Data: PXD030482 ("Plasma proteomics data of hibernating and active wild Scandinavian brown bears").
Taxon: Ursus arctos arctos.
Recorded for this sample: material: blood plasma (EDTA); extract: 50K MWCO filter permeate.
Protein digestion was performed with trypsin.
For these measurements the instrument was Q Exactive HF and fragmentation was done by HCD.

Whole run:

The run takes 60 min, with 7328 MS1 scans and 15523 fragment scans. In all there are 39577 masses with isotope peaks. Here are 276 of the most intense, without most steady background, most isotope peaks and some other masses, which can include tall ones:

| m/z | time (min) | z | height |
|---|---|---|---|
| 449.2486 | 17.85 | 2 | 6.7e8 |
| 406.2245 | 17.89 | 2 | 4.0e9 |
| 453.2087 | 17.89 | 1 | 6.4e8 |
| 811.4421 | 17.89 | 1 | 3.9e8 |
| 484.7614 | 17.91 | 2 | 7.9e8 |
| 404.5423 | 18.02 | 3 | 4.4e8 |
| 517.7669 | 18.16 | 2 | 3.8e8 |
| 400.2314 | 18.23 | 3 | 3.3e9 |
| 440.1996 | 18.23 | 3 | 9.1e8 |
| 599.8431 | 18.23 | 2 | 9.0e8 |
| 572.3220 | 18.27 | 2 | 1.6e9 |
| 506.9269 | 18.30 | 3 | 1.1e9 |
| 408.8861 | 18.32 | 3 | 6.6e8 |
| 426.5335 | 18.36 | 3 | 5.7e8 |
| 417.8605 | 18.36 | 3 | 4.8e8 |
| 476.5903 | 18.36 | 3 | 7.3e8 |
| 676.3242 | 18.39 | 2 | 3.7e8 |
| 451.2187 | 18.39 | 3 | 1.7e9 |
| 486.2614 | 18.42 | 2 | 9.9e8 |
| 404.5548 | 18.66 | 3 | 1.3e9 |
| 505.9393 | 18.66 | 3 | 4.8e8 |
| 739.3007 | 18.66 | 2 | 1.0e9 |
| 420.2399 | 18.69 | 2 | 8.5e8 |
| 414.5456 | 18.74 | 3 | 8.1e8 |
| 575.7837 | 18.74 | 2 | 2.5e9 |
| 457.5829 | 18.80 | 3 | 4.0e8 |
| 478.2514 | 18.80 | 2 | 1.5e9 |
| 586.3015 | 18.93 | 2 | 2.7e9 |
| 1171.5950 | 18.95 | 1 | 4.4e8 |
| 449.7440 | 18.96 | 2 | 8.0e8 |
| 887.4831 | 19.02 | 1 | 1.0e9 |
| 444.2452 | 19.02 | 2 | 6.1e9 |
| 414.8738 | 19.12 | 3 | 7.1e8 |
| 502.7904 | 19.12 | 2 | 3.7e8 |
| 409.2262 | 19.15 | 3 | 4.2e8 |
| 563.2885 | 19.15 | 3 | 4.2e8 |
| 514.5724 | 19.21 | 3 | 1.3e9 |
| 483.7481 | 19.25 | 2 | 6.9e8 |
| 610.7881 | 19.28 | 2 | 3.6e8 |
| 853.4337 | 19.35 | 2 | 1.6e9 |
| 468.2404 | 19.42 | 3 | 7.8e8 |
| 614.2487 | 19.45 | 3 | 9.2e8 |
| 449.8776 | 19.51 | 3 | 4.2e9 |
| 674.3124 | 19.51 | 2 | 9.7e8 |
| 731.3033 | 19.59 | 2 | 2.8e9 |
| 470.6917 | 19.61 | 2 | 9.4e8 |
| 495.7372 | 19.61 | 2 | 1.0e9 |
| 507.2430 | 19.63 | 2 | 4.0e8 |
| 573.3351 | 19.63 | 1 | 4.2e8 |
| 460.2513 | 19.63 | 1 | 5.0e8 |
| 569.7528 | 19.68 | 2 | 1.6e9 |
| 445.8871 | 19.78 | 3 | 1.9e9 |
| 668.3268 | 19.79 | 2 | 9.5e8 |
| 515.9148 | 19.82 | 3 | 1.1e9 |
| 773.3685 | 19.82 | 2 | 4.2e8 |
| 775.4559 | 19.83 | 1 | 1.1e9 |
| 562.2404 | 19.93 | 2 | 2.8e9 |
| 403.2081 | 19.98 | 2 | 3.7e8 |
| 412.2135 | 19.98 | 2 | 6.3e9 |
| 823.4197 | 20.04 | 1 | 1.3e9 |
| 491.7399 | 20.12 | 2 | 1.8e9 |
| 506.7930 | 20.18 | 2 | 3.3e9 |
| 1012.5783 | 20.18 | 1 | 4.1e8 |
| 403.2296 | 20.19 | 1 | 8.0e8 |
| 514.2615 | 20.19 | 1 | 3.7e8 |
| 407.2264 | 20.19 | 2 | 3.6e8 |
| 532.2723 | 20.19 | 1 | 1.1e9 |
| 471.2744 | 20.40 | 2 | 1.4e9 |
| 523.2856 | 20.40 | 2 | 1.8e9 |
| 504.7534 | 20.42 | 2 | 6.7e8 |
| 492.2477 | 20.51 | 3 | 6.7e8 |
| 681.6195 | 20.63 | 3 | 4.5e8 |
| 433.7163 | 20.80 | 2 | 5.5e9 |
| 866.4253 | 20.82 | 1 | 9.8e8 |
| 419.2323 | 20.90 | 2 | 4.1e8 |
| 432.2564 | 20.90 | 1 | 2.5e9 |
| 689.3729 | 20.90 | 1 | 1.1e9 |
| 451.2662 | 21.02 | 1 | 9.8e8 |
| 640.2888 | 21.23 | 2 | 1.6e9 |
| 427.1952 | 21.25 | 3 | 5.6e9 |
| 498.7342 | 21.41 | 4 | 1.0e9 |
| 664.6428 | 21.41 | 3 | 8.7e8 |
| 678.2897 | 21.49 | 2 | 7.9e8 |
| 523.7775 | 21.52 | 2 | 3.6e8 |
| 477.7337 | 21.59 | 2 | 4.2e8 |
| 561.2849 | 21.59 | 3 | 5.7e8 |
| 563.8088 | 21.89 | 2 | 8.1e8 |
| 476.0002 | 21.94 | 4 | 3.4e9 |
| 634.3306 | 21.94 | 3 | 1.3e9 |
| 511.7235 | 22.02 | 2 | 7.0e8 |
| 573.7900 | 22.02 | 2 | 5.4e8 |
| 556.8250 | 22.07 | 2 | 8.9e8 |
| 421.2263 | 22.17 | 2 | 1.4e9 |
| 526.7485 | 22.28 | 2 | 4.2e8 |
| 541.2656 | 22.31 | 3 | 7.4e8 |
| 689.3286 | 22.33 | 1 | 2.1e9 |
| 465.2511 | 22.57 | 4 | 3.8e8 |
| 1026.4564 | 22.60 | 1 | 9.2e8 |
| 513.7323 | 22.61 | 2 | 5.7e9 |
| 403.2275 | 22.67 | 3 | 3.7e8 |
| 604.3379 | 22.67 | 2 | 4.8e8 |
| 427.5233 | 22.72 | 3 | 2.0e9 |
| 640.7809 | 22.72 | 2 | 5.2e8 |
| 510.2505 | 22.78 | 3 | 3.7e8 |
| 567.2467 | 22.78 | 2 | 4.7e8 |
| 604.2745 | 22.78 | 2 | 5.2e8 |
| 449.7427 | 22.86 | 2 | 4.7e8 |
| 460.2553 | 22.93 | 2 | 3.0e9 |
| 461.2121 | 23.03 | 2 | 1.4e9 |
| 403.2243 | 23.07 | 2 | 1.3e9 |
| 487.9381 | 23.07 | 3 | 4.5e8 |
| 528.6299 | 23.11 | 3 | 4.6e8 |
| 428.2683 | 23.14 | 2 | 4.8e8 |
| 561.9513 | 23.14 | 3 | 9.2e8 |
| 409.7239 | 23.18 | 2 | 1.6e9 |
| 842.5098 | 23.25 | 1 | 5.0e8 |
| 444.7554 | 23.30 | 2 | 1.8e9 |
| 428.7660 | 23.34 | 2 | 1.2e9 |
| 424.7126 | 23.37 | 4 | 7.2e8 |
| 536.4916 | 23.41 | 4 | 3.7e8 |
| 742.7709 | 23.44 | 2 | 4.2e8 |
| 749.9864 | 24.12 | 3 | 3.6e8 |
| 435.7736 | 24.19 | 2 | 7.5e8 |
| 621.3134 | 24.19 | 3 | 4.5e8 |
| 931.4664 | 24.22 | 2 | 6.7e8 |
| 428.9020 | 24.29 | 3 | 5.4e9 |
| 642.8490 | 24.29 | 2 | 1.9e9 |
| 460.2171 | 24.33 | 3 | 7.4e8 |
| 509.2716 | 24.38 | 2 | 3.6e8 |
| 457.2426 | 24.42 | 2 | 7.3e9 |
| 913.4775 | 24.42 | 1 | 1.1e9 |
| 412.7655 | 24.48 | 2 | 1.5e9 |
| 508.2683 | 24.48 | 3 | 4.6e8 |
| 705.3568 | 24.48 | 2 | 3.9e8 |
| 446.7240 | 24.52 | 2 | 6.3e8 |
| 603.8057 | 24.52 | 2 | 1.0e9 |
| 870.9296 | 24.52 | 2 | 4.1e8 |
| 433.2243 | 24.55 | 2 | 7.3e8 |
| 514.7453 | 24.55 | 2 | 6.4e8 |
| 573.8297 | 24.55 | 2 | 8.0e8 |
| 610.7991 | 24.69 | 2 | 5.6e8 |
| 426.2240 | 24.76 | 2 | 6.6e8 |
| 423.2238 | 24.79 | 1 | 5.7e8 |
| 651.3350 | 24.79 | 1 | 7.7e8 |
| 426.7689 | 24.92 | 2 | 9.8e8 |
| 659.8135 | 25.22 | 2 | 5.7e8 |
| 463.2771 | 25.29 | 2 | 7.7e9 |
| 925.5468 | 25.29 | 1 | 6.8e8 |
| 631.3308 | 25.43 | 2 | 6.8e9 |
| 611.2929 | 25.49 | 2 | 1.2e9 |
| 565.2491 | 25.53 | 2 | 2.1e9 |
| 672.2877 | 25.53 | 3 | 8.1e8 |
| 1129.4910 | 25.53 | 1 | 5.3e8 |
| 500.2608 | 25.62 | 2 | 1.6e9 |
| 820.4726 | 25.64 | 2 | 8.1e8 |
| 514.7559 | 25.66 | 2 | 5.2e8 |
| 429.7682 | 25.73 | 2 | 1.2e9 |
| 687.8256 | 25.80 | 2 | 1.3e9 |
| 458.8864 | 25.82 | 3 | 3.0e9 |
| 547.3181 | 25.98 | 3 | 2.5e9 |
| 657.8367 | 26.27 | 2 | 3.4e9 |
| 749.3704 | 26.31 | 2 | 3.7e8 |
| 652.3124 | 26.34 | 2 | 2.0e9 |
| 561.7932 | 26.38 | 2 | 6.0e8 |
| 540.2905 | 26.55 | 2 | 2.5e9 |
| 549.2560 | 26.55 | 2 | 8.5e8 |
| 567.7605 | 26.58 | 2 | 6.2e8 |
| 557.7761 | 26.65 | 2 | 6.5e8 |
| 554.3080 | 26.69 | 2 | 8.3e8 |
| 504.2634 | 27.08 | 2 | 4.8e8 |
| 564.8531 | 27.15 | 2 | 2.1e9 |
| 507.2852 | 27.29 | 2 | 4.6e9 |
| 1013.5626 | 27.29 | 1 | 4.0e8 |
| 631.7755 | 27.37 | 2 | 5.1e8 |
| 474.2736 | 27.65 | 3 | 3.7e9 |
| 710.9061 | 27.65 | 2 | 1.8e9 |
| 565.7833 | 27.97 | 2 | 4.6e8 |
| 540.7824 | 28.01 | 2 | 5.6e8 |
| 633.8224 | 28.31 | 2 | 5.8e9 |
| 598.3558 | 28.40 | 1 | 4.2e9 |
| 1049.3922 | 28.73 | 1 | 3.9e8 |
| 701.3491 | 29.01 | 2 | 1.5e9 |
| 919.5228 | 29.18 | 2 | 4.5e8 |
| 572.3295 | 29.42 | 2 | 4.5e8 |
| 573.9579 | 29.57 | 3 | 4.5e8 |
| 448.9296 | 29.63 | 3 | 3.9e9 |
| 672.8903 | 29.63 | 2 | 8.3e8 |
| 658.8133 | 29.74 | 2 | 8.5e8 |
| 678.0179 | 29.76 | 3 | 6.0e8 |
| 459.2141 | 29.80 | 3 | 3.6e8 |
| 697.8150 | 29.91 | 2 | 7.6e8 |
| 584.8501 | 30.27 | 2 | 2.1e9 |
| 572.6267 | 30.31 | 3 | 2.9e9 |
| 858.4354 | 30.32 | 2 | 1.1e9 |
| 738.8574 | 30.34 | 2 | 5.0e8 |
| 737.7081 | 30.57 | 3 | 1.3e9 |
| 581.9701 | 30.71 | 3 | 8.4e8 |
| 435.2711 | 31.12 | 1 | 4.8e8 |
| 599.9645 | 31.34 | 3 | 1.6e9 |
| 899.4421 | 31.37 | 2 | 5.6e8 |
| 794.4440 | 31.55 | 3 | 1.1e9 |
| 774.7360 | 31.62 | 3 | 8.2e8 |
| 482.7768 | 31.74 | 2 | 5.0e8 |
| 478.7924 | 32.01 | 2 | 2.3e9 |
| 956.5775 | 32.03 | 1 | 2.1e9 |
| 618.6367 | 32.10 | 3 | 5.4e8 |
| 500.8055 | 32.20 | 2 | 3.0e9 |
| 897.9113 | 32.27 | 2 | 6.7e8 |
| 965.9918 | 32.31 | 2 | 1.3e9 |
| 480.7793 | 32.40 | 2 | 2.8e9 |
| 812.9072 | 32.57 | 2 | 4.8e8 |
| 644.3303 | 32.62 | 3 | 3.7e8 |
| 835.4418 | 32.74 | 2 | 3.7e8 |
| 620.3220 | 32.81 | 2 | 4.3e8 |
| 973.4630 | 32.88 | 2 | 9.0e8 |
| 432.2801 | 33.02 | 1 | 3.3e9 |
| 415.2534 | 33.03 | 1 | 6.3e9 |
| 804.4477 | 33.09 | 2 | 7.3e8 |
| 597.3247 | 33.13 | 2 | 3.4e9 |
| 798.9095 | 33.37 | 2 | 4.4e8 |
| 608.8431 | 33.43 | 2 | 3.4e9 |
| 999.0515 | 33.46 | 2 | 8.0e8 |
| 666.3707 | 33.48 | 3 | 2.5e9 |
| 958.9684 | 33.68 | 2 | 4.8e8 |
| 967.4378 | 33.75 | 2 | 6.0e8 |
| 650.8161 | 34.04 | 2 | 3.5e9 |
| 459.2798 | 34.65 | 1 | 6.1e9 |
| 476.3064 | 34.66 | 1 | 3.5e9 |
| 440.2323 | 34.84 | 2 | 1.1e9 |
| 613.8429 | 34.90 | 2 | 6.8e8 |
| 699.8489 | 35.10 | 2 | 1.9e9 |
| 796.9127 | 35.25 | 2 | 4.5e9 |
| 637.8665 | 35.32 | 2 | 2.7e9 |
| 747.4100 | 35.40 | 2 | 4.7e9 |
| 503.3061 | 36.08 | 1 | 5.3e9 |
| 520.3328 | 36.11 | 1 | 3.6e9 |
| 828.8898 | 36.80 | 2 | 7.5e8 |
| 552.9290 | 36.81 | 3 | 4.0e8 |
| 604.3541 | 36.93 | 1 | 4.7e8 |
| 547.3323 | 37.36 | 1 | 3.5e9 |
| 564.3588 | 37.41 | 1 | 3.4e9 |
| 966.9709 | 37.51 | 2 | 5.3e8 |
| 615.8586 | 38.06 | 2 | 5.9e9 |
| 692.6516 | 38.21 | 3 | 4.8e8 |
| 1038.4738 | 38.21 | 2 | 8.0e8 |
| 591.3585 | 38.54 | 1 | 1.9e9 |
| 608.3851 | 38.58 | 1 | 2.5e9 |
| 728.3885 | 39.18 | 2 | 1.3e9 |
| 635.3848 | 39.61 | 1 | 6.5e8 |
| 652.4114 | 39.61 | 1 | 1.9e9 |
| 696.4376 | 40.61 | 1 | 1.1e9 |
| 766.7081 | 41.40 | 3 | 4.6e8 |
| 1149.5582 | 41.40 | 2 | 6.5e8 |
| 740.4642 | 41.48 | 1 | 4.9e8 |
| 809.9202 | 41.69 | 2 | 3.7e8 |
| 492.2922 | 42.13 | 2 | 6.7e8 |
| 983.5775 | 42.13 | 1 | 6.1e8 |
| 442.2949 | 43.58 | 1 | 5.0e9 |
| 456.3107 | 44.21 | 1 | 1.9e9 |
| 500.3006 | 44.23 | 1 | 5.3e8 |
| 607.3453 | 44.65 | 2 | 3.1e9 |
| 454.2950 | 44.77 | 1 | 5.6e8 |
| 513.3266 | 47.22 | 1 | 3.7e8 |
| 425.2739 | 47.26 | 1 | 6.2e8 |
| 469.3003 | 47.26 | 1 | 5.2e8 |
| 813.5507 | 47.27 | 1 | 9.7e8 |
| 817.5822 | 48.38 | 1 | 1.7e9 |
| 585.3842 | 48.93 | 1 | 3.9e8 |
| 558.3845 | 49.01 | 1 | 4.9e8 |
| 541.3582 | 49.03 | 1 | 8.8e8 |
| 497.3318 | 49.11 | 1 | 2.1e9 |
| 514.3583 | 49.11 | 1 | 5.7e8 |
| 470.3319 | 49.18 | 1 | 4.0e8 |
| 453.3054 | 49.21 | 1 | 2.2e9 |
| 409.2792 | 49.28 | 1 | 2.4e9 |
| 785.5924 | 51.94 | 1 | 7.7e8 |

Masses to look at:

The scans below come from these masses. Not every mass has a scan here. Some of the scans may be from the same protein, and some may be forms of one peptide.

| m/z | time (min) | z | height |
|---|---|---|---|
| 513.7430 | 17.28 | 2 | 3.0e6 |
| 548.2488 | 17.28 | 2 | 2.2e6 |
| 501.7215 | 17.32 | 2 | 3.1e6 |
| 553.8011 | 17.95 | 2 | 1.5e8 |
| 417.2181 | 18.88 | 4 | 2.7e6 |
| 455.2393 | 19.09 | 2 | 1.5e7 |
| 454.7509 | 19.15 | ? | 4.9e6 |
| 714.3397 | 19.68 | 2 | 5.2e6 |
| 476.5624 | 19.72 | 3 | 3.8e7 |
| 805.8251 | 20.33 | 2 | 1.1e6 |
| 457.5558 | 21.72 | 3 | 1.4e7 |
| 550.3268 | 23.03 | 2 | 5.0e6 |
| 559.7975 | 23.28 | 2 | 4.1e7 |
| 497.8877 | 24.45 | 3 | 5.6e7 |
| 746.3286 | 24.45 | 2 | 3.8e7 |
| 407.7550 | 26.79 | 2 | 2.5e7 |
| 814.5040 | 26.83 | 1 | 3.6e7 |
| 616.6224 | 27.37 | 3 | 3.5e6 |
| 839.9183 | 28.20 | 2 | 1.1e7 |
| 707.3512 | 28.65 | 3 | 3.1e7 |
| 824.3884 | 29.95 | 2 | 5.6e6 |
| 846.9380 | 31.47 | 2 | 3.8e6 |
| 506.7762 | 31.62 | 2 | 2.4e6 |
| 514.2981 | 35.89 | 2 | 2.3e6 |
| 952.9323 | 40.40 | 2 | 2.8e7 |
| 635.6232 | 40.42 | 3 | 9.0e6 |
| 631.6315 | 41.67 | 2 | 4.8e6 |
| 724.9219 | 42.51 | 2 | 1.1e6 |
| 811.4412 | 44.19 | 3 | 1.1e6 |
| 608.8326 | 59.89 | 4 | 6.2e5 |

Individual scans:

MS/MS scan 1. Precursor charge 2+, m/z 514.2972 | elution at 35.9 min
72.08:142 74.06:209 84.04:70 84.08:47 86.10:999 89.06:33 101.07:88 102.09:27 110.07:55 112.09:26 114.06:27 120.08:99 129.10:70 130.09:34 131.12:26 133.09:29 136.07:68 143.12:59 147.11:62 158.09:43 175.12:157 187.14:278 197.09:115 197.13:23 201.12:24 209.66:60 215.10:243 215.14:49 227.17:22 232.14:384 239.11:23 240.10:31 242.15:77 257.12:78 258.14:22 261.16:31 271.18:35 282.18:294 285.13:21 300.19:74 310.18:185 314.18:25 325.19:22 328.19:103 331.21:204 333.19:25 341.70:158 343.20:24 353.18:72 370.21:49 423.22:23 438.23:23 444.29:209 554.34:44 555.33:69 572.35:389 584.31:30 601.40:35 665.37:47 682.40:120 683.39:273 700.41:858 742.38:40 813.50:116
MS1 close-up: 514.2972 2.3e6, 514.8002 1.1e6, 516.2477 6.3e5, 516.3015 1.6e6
Leading candidate: [+42.0106]-ATIQQLVGR
Confidence: high, 99%
Alternative assignments: nothing close
Peak labels:
175.12: y1
232.14: y2
331.21: y3
444.29: y4
572.35: y5
700.41: y6
813.50: y7
114.06: b1
215.10: b2
328.19: b3
584.31: b5
158.09: y1-NH3
314.18: y3-NH3
555.33: y5-NH3
683.39: y6-NH3
197.09: b2-H2O
310.18: b3-H2O
438.23: b4-H2O
300.19: a3
187.14: internal-TI-CO
197.13: internal-TI-H2O
215.14: internal-TI
242.15: internal-IQ
325.19: internal-TIQ-H2O
343.20: internal-TIQ
370.21: internal-IQQ
72.08: Imm-V
74.06: Imm-T
84.04: Imm-Q-NH3
86.10: Imm-L/I
101.07: Imm-Q
112.09: Imm-R-NH3

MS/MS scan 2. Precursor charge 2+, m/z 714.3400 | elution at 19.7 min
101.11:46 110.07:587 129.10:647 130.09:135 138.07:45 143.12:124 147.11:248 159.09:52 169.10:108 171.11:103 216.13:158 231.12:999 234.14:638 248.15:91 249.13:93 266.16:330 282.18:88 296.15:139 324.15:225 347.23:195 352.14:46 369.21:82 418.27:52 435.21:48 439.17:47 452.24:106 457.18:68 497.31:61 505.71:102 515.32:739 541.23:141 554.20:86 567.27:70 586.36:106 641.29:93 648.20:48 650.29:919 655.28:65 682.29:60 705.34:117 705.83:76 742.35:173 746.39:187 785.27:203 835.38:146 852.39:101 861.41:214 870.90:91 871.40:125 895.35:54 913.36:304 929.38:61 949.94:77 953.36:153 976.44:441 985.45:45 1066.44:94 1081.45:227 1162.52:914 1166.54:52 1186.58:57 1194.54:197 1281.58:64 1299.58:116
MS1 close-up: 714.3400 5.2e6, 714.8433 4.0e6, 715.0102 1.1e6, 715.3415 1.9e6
Leading candidate: KHWDDC[+57.0215]APALSK
Confidence: high, 99%
Alternative assignments: nothing close
Peak labels:
147.11: y1
234.14: y2
347.23: y3
418.27: y4
515.32: y5
586.36: y6
746.39: y7
861.41: y8
976.44: y9
1162.52: y10
1299.58: y11
650.29: y11(2+)
266.16: b2
452.24: b3
567.27: b4
682.29: b5
913.36: b7
457.18: b7(2+)
505.71: b8(2+)
1081.45: b9
541.23: b9(2+)
1194.54: b10
1281.58: b11
641.29: b11(2+)
129.10: y1-H2O
130.09: y1-NH3
216.13: y2-H2O
497.31: y5-H2O
248.15: b2-H2O
249.13: b2-NH3
435.21: b3-NH3
895.35: b7-H2O
101.11: a1
1166.54: a10
705.83: p-NH3(2+)
169.10: internal-AP
282.18: internal-PAL
296.15: internal-HW-CO
324.15: internal-HW
369.21: internal-PALS
439.17: internal-HWD
554.20: internal-HWDD
110.07: Imm-H
159.09: Imm-W

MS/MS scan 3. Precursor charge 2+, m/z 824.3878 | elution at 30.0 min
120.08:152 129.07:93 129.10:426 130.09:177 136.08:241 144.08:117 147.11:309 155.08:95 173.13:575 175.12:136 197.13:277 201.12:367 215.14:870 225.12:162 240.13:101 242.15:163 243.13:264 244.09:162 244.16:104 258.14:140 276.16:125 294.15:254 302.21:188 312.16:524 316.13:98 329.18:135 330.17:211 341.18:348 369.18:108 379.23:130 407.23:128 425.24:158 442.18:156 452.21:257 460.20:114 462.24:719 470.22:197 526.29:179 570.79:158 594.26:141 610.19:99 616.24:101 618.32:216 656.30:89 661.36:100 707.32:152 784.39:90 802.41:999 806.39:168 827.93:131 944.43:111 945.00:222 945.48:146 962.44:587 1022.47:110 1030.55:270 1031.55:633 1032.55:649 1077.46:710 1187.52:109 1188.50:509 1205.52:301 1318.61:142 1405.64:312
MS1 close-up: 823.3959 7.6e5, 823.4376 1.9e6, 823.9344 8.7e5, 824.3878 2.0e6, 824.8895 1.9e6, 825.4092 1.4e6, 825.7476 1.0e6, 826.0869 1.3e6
Leading candidate: EISLQDC[+57.0215]PSGVWEK
Confidence: high, 99%
Alternative assignments: nothing close
Peak labels:
147.11: y1
276.16: y2
462.24: y3
618.32: y5
802.41: y7
962.44: y8
1077.46: y9
1205.52: y10
1318.61: y11
1405.64: y12
243.13: b2
330.17: b3
129.10: y1-H2O
130.09: y1-NH3
258.14: y2-H2O
784.39: y7-H2O
944.43: y8-H2O
1187.52: y10-H2O
1188.50: y10-NH3
594.26: y10-H2O(2+)
225.12: b2-H2O
312.16: b3-H2O
425.24: b4-H2O
215.14: a2
173.13: internal-IS-CO
201.12: internal-IS
242.15: internal-LQ
244.09: internal-QD
316.13: internal-WE
329.18: internal-SLQ
341.18: internal-PSGV
656.30: internal-PSGVWE

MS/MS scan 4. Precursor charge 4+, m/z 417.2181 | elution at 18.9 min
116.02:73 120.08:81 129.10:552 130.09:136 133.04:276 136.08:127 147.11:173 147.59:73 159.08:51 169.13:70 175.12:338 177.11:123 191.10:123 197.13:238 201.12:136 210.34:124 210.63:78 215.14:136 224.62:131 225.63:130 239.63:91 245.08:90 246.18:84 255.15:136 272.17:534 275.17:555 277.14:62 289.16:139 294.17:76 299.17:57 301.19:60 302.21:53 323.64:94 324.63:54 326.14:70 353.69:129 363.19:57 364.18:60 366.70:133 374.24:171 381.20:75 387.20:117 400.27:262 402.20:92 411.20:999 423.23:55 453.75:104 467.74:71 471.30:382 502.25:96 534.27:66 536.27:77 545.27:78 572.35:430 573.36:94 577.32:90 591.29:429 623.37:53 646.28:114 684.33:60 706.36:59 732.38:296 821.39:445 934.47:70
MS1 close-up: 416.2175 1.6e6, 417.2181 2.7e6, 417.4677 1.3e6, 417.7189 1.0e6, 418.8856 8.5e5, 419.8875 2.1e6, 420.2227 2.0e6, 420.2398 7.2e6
Leading candidate: LAAM[+15.9949]FRDLVFHSSR
Confidence: fairly high, 85%
Alternative assignments: nothing close
Peak labels:
175.12: y1
732.38: y6
366.70: y6(2+)
423.23: y7(2+)
706.36: b6
353.69: b6(2+)
821.39: b7
411.20: b7(2+)
934.47: b8
467.74: b8(2+)
402.20: b7-H2O(2+)
120.08: Imm-F

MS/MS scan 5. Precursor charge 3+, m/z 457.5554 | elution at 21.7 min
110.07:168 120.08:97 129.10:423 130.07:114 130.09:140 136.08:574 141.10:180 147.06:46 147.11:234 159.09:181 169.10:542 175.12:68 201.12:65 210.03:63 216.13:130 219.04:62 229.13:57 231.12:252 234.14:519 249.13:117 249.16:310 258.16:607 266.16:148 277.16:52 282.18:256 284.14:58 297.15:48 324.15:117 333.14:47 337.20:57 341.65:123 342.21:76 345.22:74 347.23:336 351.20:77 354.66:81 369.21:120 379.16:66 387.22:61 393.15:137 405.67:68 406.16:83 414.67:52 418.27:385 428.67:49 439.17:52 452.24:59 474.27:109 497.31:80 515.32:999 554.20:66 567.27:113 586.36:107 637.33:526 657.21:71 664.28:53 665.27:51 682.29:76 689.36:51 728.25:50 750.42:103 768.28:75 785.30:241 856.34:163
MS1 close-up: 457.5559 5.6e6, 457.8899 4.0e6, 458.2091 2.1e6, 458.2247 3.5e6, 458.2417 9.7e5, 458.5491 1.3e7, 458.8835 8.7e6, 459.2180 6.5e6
Relative to scan 2, the neutral mass is about 57.02 Da lighter. The peaks in common include scan 2's b4, b5, y1, y2, y3, y4, y5 and y6. Shifted by that mass, divided by the ion's charge: scan 2's b7 to 856.34, b7(2+) to 428.67, y7 to 689.36.
Leading candidate: KHWDDCAPALSK
Confidence: high, 99%
Alternative assignments: nothing close
Peak labels:
147.11: y1
234.14: y2
347.23: y3
418.27: y4
515.32: y5
258.16: y5(2+)
586.36: y6
689.36: y7
266.16: b2
452.24: b3
567.27: b4
284.14: b4(2+)
682.29: b5
341.65: b5(2+)
785.30: b6
393.15: b6(2+)
856.34: b7
428.67: b7(2+)
129.10: y1-H2O
130.09: y1-NH3
216.13: y2-H2O
201.12: y4-NH3(2+)
497.31: y5-H2O
249.16: y5-H2O(2+)
249.13: b2-NH3
664.28: b5-H2O
665.27: b5-NH3
333.14: b5-NH3(2+)
768.28: b6-NH3
141.10: internal-AP-CO
169.10: internal-AP
219.04: internal-DC
282.18: internal-PAL
324.15: internal-HW
369.21: internal-PALS
439.17: internal-HWD
554.20: internal-HWDD
110.07: Imm-H
159.09: Imm-W

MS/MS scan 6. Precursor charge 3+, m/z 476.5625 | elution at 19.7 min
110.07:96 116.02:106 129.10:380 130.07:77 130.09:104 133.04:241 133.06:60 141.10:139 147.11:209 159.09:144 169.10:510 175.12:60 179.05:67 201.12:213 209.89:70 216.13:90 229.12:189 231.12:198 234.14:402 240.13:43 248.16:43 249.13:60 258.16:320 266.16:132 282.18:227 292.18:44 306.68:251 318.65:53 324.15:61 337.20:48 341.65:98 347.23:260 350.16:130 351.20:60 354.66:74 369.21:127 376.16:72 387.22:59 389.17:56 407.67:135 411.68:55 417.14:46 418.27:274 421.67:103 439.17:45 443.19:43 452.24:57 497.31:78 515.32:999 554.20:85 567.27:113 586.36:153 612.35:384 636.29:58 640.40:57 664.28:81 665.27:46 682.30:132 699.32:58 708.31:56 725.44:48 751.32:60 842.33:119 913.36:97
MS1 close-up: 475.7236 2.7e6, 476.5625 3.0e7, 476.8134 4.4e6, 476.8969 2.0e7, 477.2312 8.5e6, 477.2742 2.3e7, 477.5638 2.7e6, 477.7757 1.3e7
Same neutral mass as scan 2, in a different charge state and at about the same time. Shared peaks include scan 2's b5, b7, y1, y2, y3, y4, y5 and y6.
Leading candidate: KHWDDC[+57.0215]APALSK
Confidence: high, 99%
Alternative assignments: nothing close
Peak labels:
147.11: y1
234.14: y2
347.23: y3
418.27: y4
515.32: y5
258.16: y5(2+)
586.36: y6
266.16: b2
452.24: b3
567.27: b4
682.30: b5
341.65: b5(2+)
842.33: b6
421.67: b6(2+)
913.36: b7
129.10: y1-H2O
130.09: y1-NH3
216.13: y2-H2O
201.12: y4-NH3(2+)
497.31: y5-H2O
249.13: b2-NH3
664.28: b5-H2O
665.27: b5-NH3
141.10: internal-AP-CO
169.10: internal-AP
240.13: internal-APA
282.18: internal-PAL
324.15: internal-HW
369.21: internal-PALS
417.14: internal-WDD
439.17: internal-HWD
554.20: internal-HWDD
110.07: Imm-H
133.04: Imm-C(cam)
159.09: Imm-W

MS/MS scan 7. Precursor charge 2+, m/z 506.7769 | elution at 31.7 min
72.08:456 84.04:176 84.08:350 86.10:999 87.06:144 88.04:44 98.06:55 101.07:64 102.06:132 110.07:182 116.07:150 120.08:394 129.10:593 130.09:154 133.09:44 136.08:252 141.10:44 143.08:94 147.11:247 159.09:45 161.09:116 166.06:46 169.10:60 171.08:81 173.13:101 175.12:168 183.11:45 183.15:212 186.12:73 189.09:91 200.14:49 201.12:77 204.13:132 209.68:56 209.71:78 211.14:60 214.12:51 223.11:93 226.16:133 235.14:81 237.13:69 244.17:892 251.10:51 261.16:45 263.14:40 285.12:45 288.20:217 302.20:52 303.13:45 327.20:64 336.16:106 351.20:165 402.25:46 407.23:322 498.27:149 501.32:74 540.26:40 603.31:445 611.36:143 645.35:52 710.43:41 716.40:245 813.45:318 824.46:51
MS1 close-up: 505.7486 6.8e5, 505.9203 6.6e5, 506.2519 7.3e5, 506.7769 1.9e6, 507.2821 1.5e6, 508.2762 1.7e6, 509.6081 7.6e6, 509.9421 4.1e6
Leading candidate: STNVLFFGK
Confidence: high, 99%
Alternative assignments: nothing close
Peak labels:
147.11: y1
204.13: y2
351.20: y3
498.27: y4
611.36: y5
710.43: y6
824.46: y7
189.09: b2
303.13: b3
129.10: y1-H2O
130.09: y1-NH3
186.12: y2-H2O
171.08: b2-H2O
285.12: b3-H2O
161.09: a2
327.20: internal-NVL
72.08: Imm-V
84.08: Imm-K-NH3
86.10: Imm-L/I
87.06: Imm-N
120.08: Imm-F

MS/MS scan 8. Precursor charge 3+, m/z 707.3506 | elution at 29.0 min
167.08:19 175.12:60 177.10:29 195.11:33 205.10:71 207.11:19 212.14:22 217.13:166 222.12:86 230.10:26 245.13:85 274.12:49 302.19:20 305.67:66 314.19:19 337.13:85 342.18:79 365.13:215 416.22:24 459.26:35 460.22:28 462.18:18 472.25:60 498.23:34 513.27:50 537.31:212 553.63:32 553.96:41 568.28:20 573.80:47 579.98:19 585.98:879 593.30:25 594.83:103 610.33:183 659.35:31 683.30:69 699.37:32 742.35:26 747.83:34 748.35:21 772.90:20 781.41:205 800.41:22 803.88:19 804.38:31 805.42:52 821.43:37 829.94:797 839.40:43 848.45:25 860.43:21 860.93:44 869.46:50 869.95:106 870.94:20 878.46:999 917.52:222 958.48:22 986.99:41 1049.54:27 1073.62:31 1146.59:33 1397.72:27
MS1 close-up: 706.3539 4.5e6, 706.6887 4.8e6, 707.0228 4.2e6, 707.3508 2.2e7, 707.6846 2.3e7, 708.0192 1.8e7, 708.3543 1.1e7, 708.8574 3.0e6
Leading candidate: FGC[+57.0215]PPFPEDRPPLPPPGSR
Confidence: high, 99%
Alternative assignments: nothing close
Peak labels:
175.12: y1
416.22: y4
513.27: y5
610.33: y6
305.67: y6(2+)
917.52: y9
459.26: y9(2+)
1073.62: y10
537.31: y10(2+)
594.83: y11(2+)
659.35: y12(2+)
781.41: y14(2+)
829.94: y15(2+)
878.46: y16(2+)
585.98: y16(3+)
958.48: y17(2+)
986.99: y18(2+)
205.10: b2
365.13: b3
462.18: b4
804.38: b14(2+)
593.30: y6-NH3
1397.72: y13-NH3
699.37: y13-NH3(2+)
772.90: y14-NH3(2+)
821.43: y15-NH3(2+)
869.46: y16-H2O(2+)
869.95: y16-NH3(2+)
177.10: a2
337.13: a3
195.11: internal-PP
217.13: internal-PF-CO
245.13: internal-PF
342.18: internal-PPF
498.23: internal-PEDR
568.28: internal-PPFPE
683.30: internal-PPFPED
742.35: internal-PFPEDR

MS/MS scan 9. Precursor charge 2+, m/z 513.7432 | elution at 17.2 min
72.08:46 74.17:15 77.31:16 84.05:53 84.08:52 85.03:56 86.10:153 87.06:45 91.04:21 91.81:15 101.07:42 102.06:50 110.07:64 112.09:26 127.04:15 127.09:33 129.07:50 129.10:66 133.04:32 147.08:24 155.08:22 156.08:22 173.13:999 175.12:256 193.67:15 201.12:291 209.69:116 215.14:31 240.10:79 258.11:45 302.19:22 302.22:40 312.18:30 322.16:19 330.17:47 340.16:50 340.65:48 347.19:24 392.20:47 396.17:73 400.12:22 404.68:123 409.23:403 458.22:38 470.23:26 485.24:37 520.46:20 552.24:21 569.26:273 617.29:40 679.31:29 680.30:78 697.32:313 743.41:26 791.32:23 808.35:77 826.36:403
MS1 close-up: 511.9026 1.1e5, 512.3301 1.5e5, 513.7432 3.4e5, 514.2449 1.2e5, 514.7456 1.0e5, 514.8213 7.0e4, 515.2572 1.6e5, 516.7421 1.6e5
Leading candidate: SLEQC[+57.0215]PHR
Confidence: high, 99%
Alternative assignments: nothing close
Peak labels:
175.12: y1
312.18: y2
409.23: y3
569.26: y4
697.32: y5
826.36: y6
470.23: y7(2+)
201.12: b2
330.17: b3
458.22: b4
392.20: y3-NH3
552.24: y4-NH3
680.30: y5-NH3
340.65: y5-NH3(2+)
808.35: y6-H2O
404.68: y6-H2O(2+)
173.13: a2
240.10: internal-EQ-H2O
258.11: internal-EQ
84.05: Imm-E-H2O
86.10: Imm-L/I
101.07: Imm-Q
102.06: Imm-E
110.07: Imm-H
112.09: Imm-R-NH3
133.04: Imm-C(cam)

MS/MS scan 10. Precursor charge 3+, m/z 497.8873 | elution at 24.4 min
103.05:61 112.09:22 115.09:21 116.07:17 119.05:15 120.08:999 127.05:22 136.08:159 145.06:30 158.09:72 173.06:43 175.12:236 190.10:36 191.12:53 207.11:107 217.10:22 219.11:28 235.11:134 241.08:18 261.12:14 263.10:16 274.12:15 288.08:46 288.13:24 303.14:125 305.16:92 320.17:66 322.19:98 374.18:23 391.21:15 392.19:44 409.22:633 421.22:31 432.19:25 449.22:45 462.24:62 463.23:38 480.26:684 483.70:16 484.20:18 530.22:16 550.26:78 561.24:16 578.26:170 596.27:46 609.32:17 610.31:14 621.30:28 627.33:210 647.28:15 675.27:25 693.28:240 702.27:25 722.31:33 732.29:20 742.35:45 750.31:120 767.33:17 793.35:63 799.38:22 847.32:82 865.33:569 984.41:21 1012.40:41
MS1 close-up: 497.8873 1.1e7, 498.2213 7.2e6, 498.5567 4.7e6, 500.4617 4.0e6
Leading candidate: YREEN[+0.9840]GDFASFR
Confidence: high, 99%
Alternative assignments: nothing close
Peak labels:
175.12: y1
322.19: y2
409.22: y3
480.26: y4
627.33: y5
742.35: y6
799.38: y7
320.17: b2
449.22: b3
578.26: b4
693.28: b5
750.31: b6
865.33: b7
1012.40: b8
158.09: y1-NH3
305.16: y2-NH3
391.21: y3-H2O
392.19: y3-NH3
462.24: y4-H2O
463.23: y4-NH3
609.32: y5-H2O
303.14: b2-NH3
432.19: b3-NH3
675.27: b5-H2O
732.29: b6-H2O
847.32: b7-H2O
421.22: a3
550.26: a4
722.31: a6
984.41: a8
145.06: internal-N[+0.9840]G-CO
173.06: internal-N[+0.9840]G
191.12: internal-FA-CO
207.11: internal-SF-CO
217.10: internal-SF-H2O
219.11: internal-FA
235.11: internal-SF
263.10: internal-DF
288.08: internal-N[+0.9840]GD
530.22: internal-REEN[+0.9840]
112.09: Imm-R-NH3
120.08: Imm-F
136.08: Imm-Y

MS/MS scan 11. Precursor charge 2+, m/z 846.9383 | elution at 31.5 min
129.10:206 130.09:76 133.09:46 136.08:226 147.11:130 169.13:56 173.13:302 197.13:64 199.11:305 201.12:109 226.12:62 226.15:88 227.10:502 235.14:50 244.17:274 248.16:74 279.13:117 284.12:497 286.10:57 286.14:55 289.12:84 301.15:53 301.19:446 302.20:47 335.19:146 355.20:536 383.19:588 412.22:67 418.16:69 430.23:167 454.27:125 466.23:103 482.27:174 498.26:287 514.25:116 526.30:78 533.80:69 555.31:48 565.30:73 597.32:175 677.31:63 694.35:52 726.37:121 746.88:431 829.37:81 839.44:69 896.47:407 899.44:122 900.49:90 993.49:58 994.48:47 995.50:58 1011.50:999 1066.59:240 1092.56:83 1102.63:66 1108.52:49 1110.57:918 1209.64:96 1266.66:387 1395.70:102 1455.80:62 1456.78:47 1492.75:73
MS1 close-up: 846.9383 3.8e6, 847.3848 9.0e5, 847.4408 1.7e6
Leading candidate: SLPEGVVN[+0.9840]GIEVYSTK
Confidence: high, 99%
Alternative assignments: nothing close
Peak labels:
147.11: y1
248.16: y2
335.19: y3
498.26: y4
597.32: y5
726.37: y6
839.44: y7
896.47: y8
1011.50: y9
1110.57: y10
1209.64: y11
1266.66: y12
1395.70: y13
1492.75: y14
746.88: y14(2+)
201.12: b2
129.10: y1-H2O
130.09: y1-NH3
993.49: y9-H2O
994.48: y9-NH3
1092.56: y10-H2O
466.23: b5-H2O
565.30: b6-H2O
173.13: a2
199.11: internal-PE-CO
227.10: internal-PE
284.12: internal-PEG
286.14: internal-EGV
383.19: internal-PEGV
136.08: Imm-Y

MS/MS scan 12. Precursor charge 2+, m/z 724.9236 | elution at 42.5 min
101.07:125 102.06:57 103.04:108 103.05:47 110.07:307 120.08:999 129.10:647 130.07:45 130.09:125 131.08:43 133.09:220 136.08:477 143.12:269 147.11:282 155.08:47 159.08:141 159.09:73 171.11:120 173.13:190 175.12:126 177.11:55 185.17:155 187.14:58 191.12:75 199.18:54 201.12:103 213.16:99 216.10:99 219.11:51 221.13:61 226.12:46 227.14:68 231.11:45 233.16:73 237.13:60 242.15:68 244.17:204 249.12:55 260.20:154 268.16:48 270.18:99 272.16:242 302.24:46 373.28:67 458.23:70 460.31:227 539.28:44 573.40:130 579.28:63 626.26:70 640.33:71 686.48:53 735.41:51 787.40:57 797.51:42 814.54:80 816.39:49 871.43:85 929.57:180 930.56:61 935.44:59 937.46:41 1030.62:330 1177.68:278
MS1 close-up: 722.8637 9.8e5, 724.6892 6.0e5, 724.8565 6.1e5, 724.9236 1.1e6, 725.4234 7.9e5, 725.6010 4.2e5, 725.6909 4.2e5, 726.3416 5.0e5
Leading candidate: TGIFTDQLLSILK
Confidence: high, 99%
Alternative assignments: nothing close
Peak labels:
147.11: y1
260.20: y2
373.28: y3
460.31: y4
573.40: y5
686.48: y6
814.54: y7
929.57: y8
1030.62: y9
1177.68: y10
159.08: b2
272.16: b3
129.10: y1-H2O
130.09: y1-NH3
797.51: y7-NH3
131.08: a2
244.17: a3
143.12: internal-GI-CO
171.11: internal-GI
173.13: internal-LS-CO
201.12: internal-LS
221.13: internal-FT-CO
231.11: internal-FT-H2O
242.15: internal-QL
249.12: internal-FT
458.23: internal-TDQL
101.07: Imm-Q
120.08: Imm-F

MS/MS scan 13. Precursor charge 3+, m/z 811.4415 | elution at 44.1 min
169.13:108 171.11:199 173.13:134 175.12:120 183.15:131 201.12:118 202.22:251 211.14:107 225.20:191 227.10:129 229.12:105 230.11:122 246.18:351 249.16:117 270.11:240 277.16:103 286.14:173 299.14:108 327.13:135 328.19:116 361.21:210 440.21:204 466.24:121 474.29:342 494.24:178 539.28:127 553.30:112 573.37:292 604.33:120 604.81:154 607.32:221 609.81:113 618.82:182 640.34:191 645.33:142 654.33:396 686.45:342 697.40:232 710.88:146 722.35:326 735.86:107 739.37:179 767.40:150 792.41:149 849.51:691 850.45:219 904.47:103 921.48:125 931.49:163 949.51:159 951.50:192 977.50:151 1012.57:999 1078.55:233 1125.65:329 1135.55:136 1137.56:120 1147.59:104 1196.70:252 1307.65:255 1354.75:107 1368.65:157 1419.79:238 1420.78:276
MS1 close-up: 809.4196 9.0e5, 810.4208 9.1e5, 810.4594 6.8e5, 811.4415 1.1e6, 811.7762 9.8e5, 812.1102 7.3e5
Leading candidate: unidentified

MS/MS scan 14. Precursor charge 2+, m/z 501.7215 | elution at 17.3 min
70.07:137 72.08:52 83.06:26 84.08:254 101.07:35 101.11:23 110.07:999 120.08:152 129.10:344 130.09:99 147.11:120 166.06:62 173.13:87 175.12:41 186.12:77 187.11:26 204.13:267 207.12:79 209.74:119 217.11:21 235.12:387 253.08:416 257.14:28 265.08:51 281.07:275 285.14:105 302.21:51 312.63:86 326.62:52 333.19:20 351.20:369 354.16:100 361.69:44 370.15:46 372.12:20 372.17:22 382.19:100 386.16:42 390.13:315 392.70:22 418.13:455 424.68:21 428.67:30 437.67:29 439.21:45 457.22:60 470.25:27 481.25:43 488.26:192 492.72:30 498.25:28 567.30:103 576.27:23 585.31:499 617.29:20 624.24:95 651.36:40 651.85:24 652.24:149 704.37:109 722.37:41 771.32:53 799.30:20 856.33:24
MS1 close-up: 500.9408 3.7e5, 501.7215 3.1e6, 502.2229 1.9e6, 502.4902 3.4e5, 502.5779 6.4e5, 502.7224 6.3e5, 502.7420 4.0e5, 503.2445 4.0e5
Leading candidate: C[+39.9949]HHPHFGK
Confidence: medium, 75%
Alternative assignments: nothing close
Peak labels:
147.11: y1
204.13: y2
351.20: y3
488.26: y4
585.31: y5
722.37: y6
361.69: y6(2+)
281.07: b2
418.13: b3
652.24: b5
326.62: b5(2+)
856.33: b7
428.67: b7(2+)
129.10: y1-H2O
130.09: y1-NH3
186.12: y2-H2O
187.11: y2-NH3
333.19: y3-H2O
470.25: y4-H2O
253.08: a2
390.13: a3
624.24: a5
492.72: p-H2O(2+)
207.12: internal-HP-CO
235.12: internal-HP
257.14: internal-HF-CO
285.14: internal-HF
372.17: internal-HHP
382.19: internal-PHF
439.21: internal-PHFG
70.07: Imm-P
84.08: Imm-K-NH3
101.11: Imm-K
110.07: Imm-H
120.08: Imm-F

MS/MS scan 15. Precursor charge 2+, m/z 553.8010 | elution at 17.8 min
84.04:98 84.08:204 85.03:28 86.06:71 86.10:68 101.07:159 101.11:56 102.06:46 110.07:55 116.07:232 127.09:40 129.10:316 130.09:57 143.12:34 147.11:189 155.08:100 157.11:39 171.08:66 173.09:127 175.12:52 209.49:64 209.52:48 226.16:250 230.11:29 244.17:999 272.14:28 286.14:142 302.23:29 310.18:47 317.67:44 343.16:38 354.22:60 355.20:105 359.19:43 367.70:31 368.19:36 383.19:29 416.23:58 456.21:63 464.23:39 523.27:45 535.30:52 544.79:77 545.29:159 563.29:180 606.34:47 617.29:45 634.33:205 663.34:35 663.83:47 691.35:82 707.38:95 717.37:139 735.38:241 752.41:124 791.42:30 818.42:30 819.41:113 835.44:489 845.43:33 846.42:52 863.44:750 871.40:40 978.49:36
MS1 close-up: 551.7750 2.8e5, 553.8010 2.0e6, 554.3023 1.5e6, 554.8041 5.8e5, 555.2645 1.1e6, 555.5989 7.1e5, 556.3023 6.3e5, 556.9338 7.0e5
Leading candidate: RGYSVATQPK
Confidence: high, 99%
Alternative assignments: nothing close
Peak labels:
147.11: y1
244.17: y2
464.23: b4
563.29: b5
634.33: b6
317.67: b6(2+)
735.38: b7
368.19: b7(2+)
863.44: b8
129.10: y1-H2O
130.09: y1-NH3
226.16: y2-H2O
354.22: y3-H2O
355.20: y3-NH3
717.37: b7-H2O
845.43: b8-H2O
846.42: b8-NH3
535.30: a5
606.34: a6
707.38: a7
835.44: a8
544.79: p-H2O(2+)
545.29: p-NH3(2+)
155.08: internal-AT-H2O
173.09: internal-AT
230.11: internal-TQ
84.04: Imm-Q-NH3
84.08: Imm-K-NH3
101.07: Imm-Q
101.11: Imm-K

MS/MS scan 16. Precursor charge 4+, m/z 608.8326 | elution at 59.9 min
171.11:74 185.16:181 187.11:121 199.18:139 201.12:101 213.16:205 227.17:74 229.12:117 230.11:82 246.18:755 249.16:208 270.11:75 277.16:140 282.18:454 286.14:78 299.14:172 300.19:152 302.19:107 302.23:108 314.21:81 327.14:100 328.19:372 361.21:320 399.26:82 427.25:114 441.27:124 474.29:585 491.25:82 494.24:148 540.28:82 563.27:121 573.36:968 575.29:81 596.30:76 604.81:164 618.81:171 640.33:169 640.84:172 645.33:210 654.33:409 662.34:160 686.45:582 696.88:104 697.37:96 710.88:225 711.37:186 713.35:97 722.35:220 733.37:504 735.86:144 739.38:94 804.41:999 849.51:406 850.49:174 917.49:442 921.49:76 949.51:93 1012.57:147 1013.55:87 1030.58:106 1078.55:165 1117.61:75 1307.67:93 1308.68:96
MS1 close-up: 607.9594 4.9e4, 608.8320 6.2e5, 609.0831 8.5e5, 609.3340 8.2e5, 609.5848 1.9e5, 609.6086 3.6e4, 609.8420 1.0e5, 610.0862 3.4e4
Leading candidate: unidentified

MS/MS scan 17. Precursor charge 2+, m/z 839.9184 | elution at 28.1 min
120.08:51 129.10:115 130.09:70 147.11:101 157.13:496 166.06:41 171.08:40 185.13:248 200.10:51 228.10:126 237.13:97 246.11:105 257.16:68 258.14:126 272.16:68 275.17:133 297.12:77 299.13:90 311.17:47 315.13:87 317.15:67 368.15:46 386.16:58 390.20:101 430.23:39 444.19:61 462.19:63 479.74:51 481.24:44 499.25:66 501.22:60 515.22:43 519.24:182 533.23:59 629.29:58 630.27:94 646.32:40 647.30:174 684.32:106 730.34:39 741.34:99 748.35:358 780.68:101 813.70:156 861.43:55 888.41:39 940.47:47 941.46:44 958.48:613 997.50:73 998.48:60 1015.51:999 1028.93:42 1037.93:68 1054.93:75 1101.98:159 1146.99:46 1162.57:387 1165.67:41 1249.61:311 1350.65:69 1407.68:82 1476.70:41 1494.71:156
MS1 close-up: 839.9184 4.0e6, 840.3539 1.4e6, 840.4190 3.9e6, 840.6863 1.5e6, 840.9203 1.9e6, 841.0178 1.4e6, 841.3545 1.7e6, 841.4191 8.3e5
Leading candidate: AISGTSFGPLTQEDQK
Confidence: high, 99%
Alternative assignments: nothing close
Peak labels:
147.11: y1
275.17: y2
390.20: y3
519.24: y4
647.30: y5
748.35: y6
861.43: y7
958.48: y8
479.74: y8(2+)
1015.51: y9
1162.57: y10
1249.61: y11
1350.65: y12
1407.68: y13
1494.71: y14
185.13: b2
272.16: b3
430.23: b5
129.10: y1-H2O
130.09: y1-NH3
257.16: y2-H2O
258.14: y2-NH3
629.29: y5-H2O
630.27: y5-NH3
730.34: y6-H2O
940.47: y8-H2O
941.46: y8-NH3
997.50: y9-H2O
998.48: y9-NH3
1476.70: y14-H2O
311.17: b4-H2O
499.25: b6-H2O
646.32: b7-H2O
157.13: a2
228.10: internal-SGT-H2O
246.11: internal-SGT
684.32: internal-PLTQED
120.08: Imm-F

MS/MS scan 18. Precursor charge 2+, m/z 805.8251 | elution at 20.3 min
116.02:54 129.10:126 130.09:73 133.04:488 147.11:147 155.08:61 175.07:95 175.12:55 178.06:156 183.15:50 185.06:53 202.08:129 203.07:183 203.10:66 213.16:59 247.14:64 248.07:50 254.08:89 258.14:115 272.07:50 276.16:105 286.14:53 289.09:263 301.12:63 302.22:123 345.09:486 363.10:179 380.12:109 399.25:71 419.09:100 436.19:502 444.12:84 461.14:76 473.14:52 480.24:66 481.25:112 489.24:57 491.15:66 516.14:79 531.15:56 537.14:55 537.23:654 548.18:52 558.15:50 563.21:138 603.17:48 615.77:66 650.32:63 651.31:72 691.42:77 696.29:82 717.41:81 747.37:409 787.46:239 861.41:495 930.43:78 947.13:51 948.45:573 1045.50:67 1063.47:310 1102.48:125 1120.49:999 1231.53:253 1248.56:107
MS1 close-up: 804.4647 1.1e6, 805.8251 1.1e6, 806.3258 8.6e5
Leading candidate: DSC[+57.0215]QGDSGGPLTC[+57.0215]EK
Confidence: high, 99%
Alternative assignments: nothing close
Peak labels:
147.11: y1
276.16: y2
436.19: y3
537.23: y4
650.32: y5
747.37: y6
861.41: y8
948.45: y9
1063.47: y10
1120.49: y11
1248.56: y12
203.07: b2
363.10: b3
491.15: b4
548.18: b5
129.10: y1-H2O
130.09: y1-NH3
258.14: y2-H2O
930.43: y9-H2O
1102.48: y11-H2O
1231.53: y12-NH3
615.77: y12-H2O(2+)
696.29: y13-NH3(2+)
185.06: b2-H2O
345.09: b3-H2O
473.14: b4-H2O
531.15: b5-NH3
175.07: a2
155.08: internal-GP
202.08: internal-SGG
248.07: internal-SC[+57.0215]
289.09: internal-C[+57.0215]Q
301.12: internal-QGD
461.14: internal-C[+57.0215]QGD
133.04: Imm-C(cam)

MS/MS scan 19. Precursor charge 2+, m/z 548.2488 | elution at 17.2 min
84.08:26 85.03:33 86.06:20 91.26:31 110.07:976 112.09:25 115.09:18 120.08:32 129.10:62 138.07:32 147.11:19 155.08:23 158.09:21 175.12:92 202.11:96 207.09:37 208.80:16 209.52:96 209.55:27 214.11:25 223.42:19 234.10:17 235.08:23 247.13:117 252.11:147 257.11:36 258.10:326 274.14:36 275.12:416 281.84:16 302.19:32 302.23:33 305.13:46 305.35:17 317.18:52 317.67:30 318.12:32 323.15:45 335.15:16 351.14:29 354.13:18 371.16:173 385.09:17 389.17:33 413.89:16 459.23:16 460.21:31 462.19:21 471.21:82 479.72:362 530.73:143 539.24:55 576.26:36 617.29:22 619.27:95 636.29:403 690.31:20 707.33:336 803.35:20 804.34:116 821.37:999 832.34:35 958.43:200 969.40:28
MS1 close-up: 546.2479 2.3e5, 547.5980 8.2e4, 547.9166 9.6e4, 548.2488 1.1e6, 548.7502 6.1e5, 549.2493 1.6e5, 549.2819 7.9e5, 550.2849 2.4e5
Leading candidate: HHNAPGFC[+57.0215]R
Confidence: high, 99%
Alternative assignments: nothing close
Peak labels:
175.12: y1
335.15: y2
539.24: y4
636.29: y5
707.33: y6
821.37: y7
958.43: y8
479.72: y8(2+)
275.12: b2
389.17: b3
460.21: b4
158.09: y1-NH3
318.12: y2-NH3
619.27: y5-NH3
690.31: y6-NH3
804.34: y7-NH3
471.21: y8-NH3(2+)
257.11: b2-H2O
371.16: b3-H2O
247.13: a2
155.08: internal-PG
252.11: internal-HN
323.15: internal-HNA
110.07: Imm-H
112.09: Imm-R-NH3
120.08: Imm-F

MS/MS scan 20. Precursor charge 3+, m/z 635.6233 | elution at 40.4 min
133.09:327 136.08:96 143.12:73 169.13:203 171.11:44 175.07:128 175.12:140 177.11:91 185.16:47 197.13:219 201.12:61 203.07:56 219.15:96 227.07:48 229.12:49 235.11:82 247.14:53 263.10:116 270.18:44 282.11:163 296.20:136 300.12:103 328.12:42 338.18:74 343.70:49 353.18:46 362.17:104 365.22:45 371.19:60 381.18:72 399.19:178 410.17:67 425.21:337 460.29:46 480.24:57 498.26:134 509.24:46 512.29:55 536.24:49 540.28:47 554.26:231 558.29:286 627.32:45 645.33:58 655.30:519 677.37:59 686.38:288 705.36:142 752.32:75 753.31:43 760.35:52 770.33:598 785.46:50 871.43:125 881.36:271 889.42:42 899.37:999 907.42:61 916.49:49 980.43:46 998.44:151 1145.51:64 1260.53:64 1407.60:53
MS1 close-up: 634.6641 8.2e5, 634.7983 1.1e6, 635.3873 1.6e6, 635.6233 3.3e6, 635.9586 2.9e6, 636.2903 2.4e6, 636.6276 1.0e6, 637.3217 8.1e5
Leading candidate: DSPVVFDFVEDTESYR
Confidence: high, 99%
Alternative assignments: nothing close
Peak labels:
175.12: y1
338.18: y2
425.21: y3
554.26: y4
655.30: y5
770.33: y6
899.37: y7
998.44: y8
1145.51: y9
1260.53: y10
1407.60: y11
203.07: b2
300.12: b3
399.19: b4
498.26: b5
645.33: b6
760.35: b7
907.42: b8
536.24: y4-H2O
752.32: y6-H2O
881.36: y7-H2O
980.43: y8-H2O
282.11: b3-H2O
381.18: b4-H2O
480.24: b5-H2O
627.32: b6-H2O
175.07: a2
371.19: a4
169.13: internal-PV-CO
197.13: internal-PV
201.12: internal-VE-CO
219.15: internal-VF-CO
229.12: internal-VE
235.11: internal-FD-CO
247.14: internal-VF
263.10: internal-FD
296.20: internal-PVV
362.17: internal-VFD
410.17: internal-FDF
509.24: internal-VFDF
558.29: internal-PVVFD
705.36: internal-PVVFDF
136.08: Imm-Y
Another precursor seems to contribute: LFDSDPITVMVPEVVSR [z=3] - y4 460.29, y6 686.38, y7 785.46, y8 916.49

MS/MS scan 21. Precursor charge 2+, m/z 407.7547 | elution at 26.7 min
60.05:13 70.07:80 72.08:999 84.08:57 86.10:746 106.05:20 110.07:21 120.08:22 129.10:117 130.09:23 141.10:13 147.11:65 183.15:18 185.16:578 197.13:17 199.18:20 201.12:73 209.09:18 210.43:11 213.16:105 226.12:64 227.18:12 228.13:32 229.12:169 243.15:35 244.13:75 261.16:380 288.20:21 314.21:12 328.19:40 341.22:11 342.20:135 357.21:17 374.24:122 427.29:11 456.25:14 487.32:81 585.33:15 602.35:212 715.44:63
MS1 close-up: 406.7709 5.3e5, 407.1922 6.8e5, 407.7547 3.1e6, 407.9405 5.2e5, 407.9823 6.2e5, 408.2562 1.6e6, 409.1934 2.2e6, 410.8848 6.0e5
Leading candidate: VLDLINK
Confidence: high, 99%
Alternative assignments: nothing close
Peak labels:
147.11: y1
261.16: y2
374.24: y3
487.32: y4
602.35: y5
715.44: y6
213.16: b2
328.19: b3
129.10: y1-H2O
130.09: y1-NH3
243.15: y2-H2O
244.13: y2-NH3
585.33: y5-NH3
185.16: a2
199.18: internal-LI-CO
201.12: internal-LD-CO
227.18: internal-LI
228.13: internal-IN
229.12: internal-LD
341.22: internal-LIN
342.20: internal-LDL
456.25: internal-DLIN
72.08: Imm-V
84.08: Imm-K-NH3
86.10: Imm-L/I

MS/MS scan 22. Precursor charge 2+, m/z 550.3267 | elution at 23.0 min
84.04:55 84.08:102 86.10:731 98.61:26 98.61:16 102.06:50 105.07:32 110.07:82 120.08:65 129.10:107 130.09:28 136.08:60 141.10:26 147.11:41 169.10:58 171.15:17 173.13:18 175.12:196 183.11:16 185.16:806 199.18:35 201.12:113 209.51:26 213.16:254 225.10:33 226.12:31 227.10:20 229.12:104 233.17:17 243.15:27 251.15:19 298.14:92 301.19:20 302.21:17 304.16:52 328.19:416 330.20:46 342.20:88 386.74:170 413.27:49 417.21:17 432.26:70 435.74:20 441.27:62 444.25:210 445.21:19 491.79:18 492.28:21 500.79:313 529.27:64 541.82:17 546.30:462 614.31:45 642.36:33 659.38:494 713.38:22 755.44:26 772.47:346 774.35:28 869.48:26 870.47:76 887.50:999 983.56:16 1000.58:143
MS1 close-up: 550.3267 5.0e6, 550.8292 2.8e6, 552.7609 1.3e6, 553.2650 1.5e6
Relative to scan 21, the neutral mass is about 285.14 Da heavier. The peaks in common include scan 21's b2 and b3. Moved by the same mass: that scan's y1 to 432.26 (y3 here), y2 to 546.30 (y4 here), y3 to 659.38 (y5 here), y4 to 772.47 (y6 here), y5 to 887.50 (y7 here).
Leading candidate: VLDLINKER
Confidence: high, 99%
Alternative assignments: nothing close
Peak labels:
175.12: y1
304.16: y2
432.26: y3
546.30: y4
659.38: y5
330.20: y5(2+)
772.47: y6
386.74: y6(2+)
887.50: y7
444.25: y7(2+)
1000.58: y8
500.79: y8(2+)
213.16: b2
328.19: b3
441.27: b4
529.27: y4-NH3
642.36: y5-NH3
755.44: y6-NH3
869.48: y7-H2O
870.47: y7-NH3
435.74: y7-NH3(2+)
983.56: y8-NH3
491.79: y8-H2O(2+)
492.28: y8-NH3(2+)
185.16: a2
413.27: a4
541.82: p-NH3(2+)
201.12: internal-LD-CO
229.12: internal-LD
243.15: internal-NK
342.20: internal-LDL
84.04: Imm-E-H2O
84.08: Imm-K-NH3
86.10: Imm-L/I
102.06: Imm-E

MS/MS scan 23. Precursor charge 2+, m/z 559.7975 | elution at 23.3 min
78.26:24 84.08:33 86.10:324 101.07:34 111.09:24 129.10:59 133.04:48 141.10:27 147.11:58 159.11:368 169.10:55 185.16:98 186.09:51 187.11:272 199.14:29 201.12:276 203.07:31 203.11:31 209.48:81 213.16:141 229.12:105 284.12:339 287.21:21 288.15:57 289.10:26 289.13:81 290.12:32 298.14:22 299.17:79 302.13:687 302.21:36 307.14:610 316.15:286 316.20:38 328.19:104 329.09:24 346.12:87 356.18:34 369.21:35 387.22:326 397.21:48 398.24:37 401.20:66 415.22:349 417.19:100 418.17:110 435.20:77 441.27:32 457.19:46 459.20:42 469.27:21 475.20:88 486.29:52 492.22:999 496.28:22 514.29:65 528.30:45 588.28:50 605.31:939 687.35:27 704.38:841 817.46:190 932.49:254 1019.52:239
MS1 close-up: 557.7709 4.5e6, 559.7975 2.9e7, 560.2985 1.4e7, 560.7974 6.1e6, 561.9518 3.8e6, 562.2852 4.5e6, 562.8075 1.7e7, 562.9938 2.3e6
Leading candidate: VSDIVIGQC[+57.0215]K
Confidence: high, 99%
Alternative assignments: nothing close
Peak labels:
147.11: y1
307.14: y2
435.20: y3
492.22: y4
605.31: y5
704.38: y6
817.46: y7
932.49: y8
1019.52: y9
187.11: b2
302.13: b3
415.22: b4
514.29: b5
129.10: y1-H2O
289.13: y2-H2O
290.12: y2-NH3
417.19: y3-H2O
418.17: y3-NH3
475.20: y4-NH3
588.28: y5-NH3
687.35: y6-NH3
169.10: b2-H2O
284.12: b3-H2O
397.21: b4-H2O
496.28: b5-H2O
159.11: a2
387.22: a4
486.29: a5
185.16: internal-IV-CO
186.09: internal-GQ
201.12: internal-DI-CO
203.07: internal-SD
213.16: internal-IV
229.12: internal-DI
289.10: internal-QC[+57.0215]
298.14: internal-SDI-H2O
299.17: internal-IGQ
316.15: internal-SDI
328.19: internal-DIV
346.12: internal-GQC[+57.0215]
398.24: internal-VIGQ
441.27: internal-DIVI
84.08: Imm-K-NH3
86.10: Imm-L/I
101.07: Imm-Q
133.04: Imm-C(cam)

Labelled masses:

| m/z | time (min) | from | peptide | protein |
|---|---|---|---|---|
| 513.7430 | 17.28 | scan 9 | SLEQC[+57.0215]PHR | CD5L |
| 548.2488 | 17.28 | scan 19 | HHNAPGFC[+57.0215]R | HRG |
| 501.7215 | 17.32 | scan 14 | C[+39.9949]HHPHFGK (uncertain) | HRG, if the peptide is right |
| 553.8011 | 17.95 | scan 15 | RGYSVATQPK | APCS |
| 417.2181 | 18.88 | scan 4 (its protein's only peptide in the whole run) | LAAM[+15.9949]FRDLVFHSSR | MAN2A2 (rests on one peptide) |
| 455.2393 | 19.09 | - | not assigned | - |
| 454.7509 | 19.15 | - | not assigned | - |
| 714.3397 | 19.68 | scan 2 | KHWDDC[+57.0215]APALSK | HRG |
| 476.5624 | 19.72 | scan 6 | KHWDDC[+57.0215]APALSK | HRG |
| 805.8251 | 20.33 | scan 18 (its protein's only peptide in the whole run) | DSC[+57.0215]QGDSGGPLTC[+57.0215]EK | HABP2 (rests on one peptide) |
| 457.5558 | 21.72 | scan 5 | KHWDDCAPALSK | HRG |
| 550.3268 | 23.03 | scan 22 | VLDLINKER | HRG |
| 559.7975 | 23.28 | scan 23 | VSDIVIGQC[+57.0215]K | HRG |
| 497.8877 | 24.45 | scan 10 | YREEN[+0.9840]GDFASFR | HRG |
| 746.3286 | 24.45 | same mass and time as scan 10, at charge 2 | YREEN[+0.9840]GDFASFR | HRG |
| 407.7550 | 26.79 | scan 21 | VLDLINK | HRG |
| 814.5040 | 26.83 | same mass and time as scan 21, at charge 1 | VLDLINK | HRG |
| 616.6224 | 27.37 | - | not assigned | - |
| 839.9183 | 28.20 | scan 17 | AISGTSFGPLTQEDQK | CD5L |
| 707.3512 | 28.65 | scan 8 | FGC[+57.0215]PPFPEDRPPLPPPGSR | HRG |
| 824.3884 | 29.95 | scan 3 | EISLQDC[+57.0215]PSGVWEK | CD5L |
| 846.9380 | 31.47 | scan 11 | SLPEGVVN[+0.9840]GIEVYSTK | ITIH3 |
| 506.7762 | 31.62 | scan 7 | STNVLFFGK | SERPINA5 |
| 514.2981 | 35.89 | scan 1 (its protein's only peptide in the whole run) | [+42.0106]-ATIQQLVGR | FABP5 (rests on one peptide) |
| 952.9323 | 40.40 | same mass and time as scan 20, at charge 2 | DSPVVFDFVEDTESYR | HRG |
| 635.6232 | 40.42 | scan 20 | DSPVVFDFVEDTESYR | HRG |
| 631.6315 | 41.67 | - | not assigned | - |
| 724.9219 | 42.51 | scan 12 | TGIFTDQLLSILK | APOC2 |
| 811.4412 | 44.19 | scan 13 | not assigned | - |
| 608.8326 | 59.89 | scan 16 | not assigned | - |

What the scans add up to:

- Scans 2, 5, 6, 8, 10, 19, 20, 21, 22 and 23: 8 peptides of Histidine-rich glycoprotein (HRG, A0A384D9G8, Ursus maritimus). These scans cover residues 37-45, 87-98, 100-109, 143-158, 168-179, 215-223 and 292-310 of its 552 residues. Scan 14 may belong here too.
- Scans 3, 9 and 17: 3 peptides of CD5 molecule like (CD5L, A0A452R9W8, Ursus americanus). These scans cover residues 72-87, 211-224 and 320-327 of its 381 residues.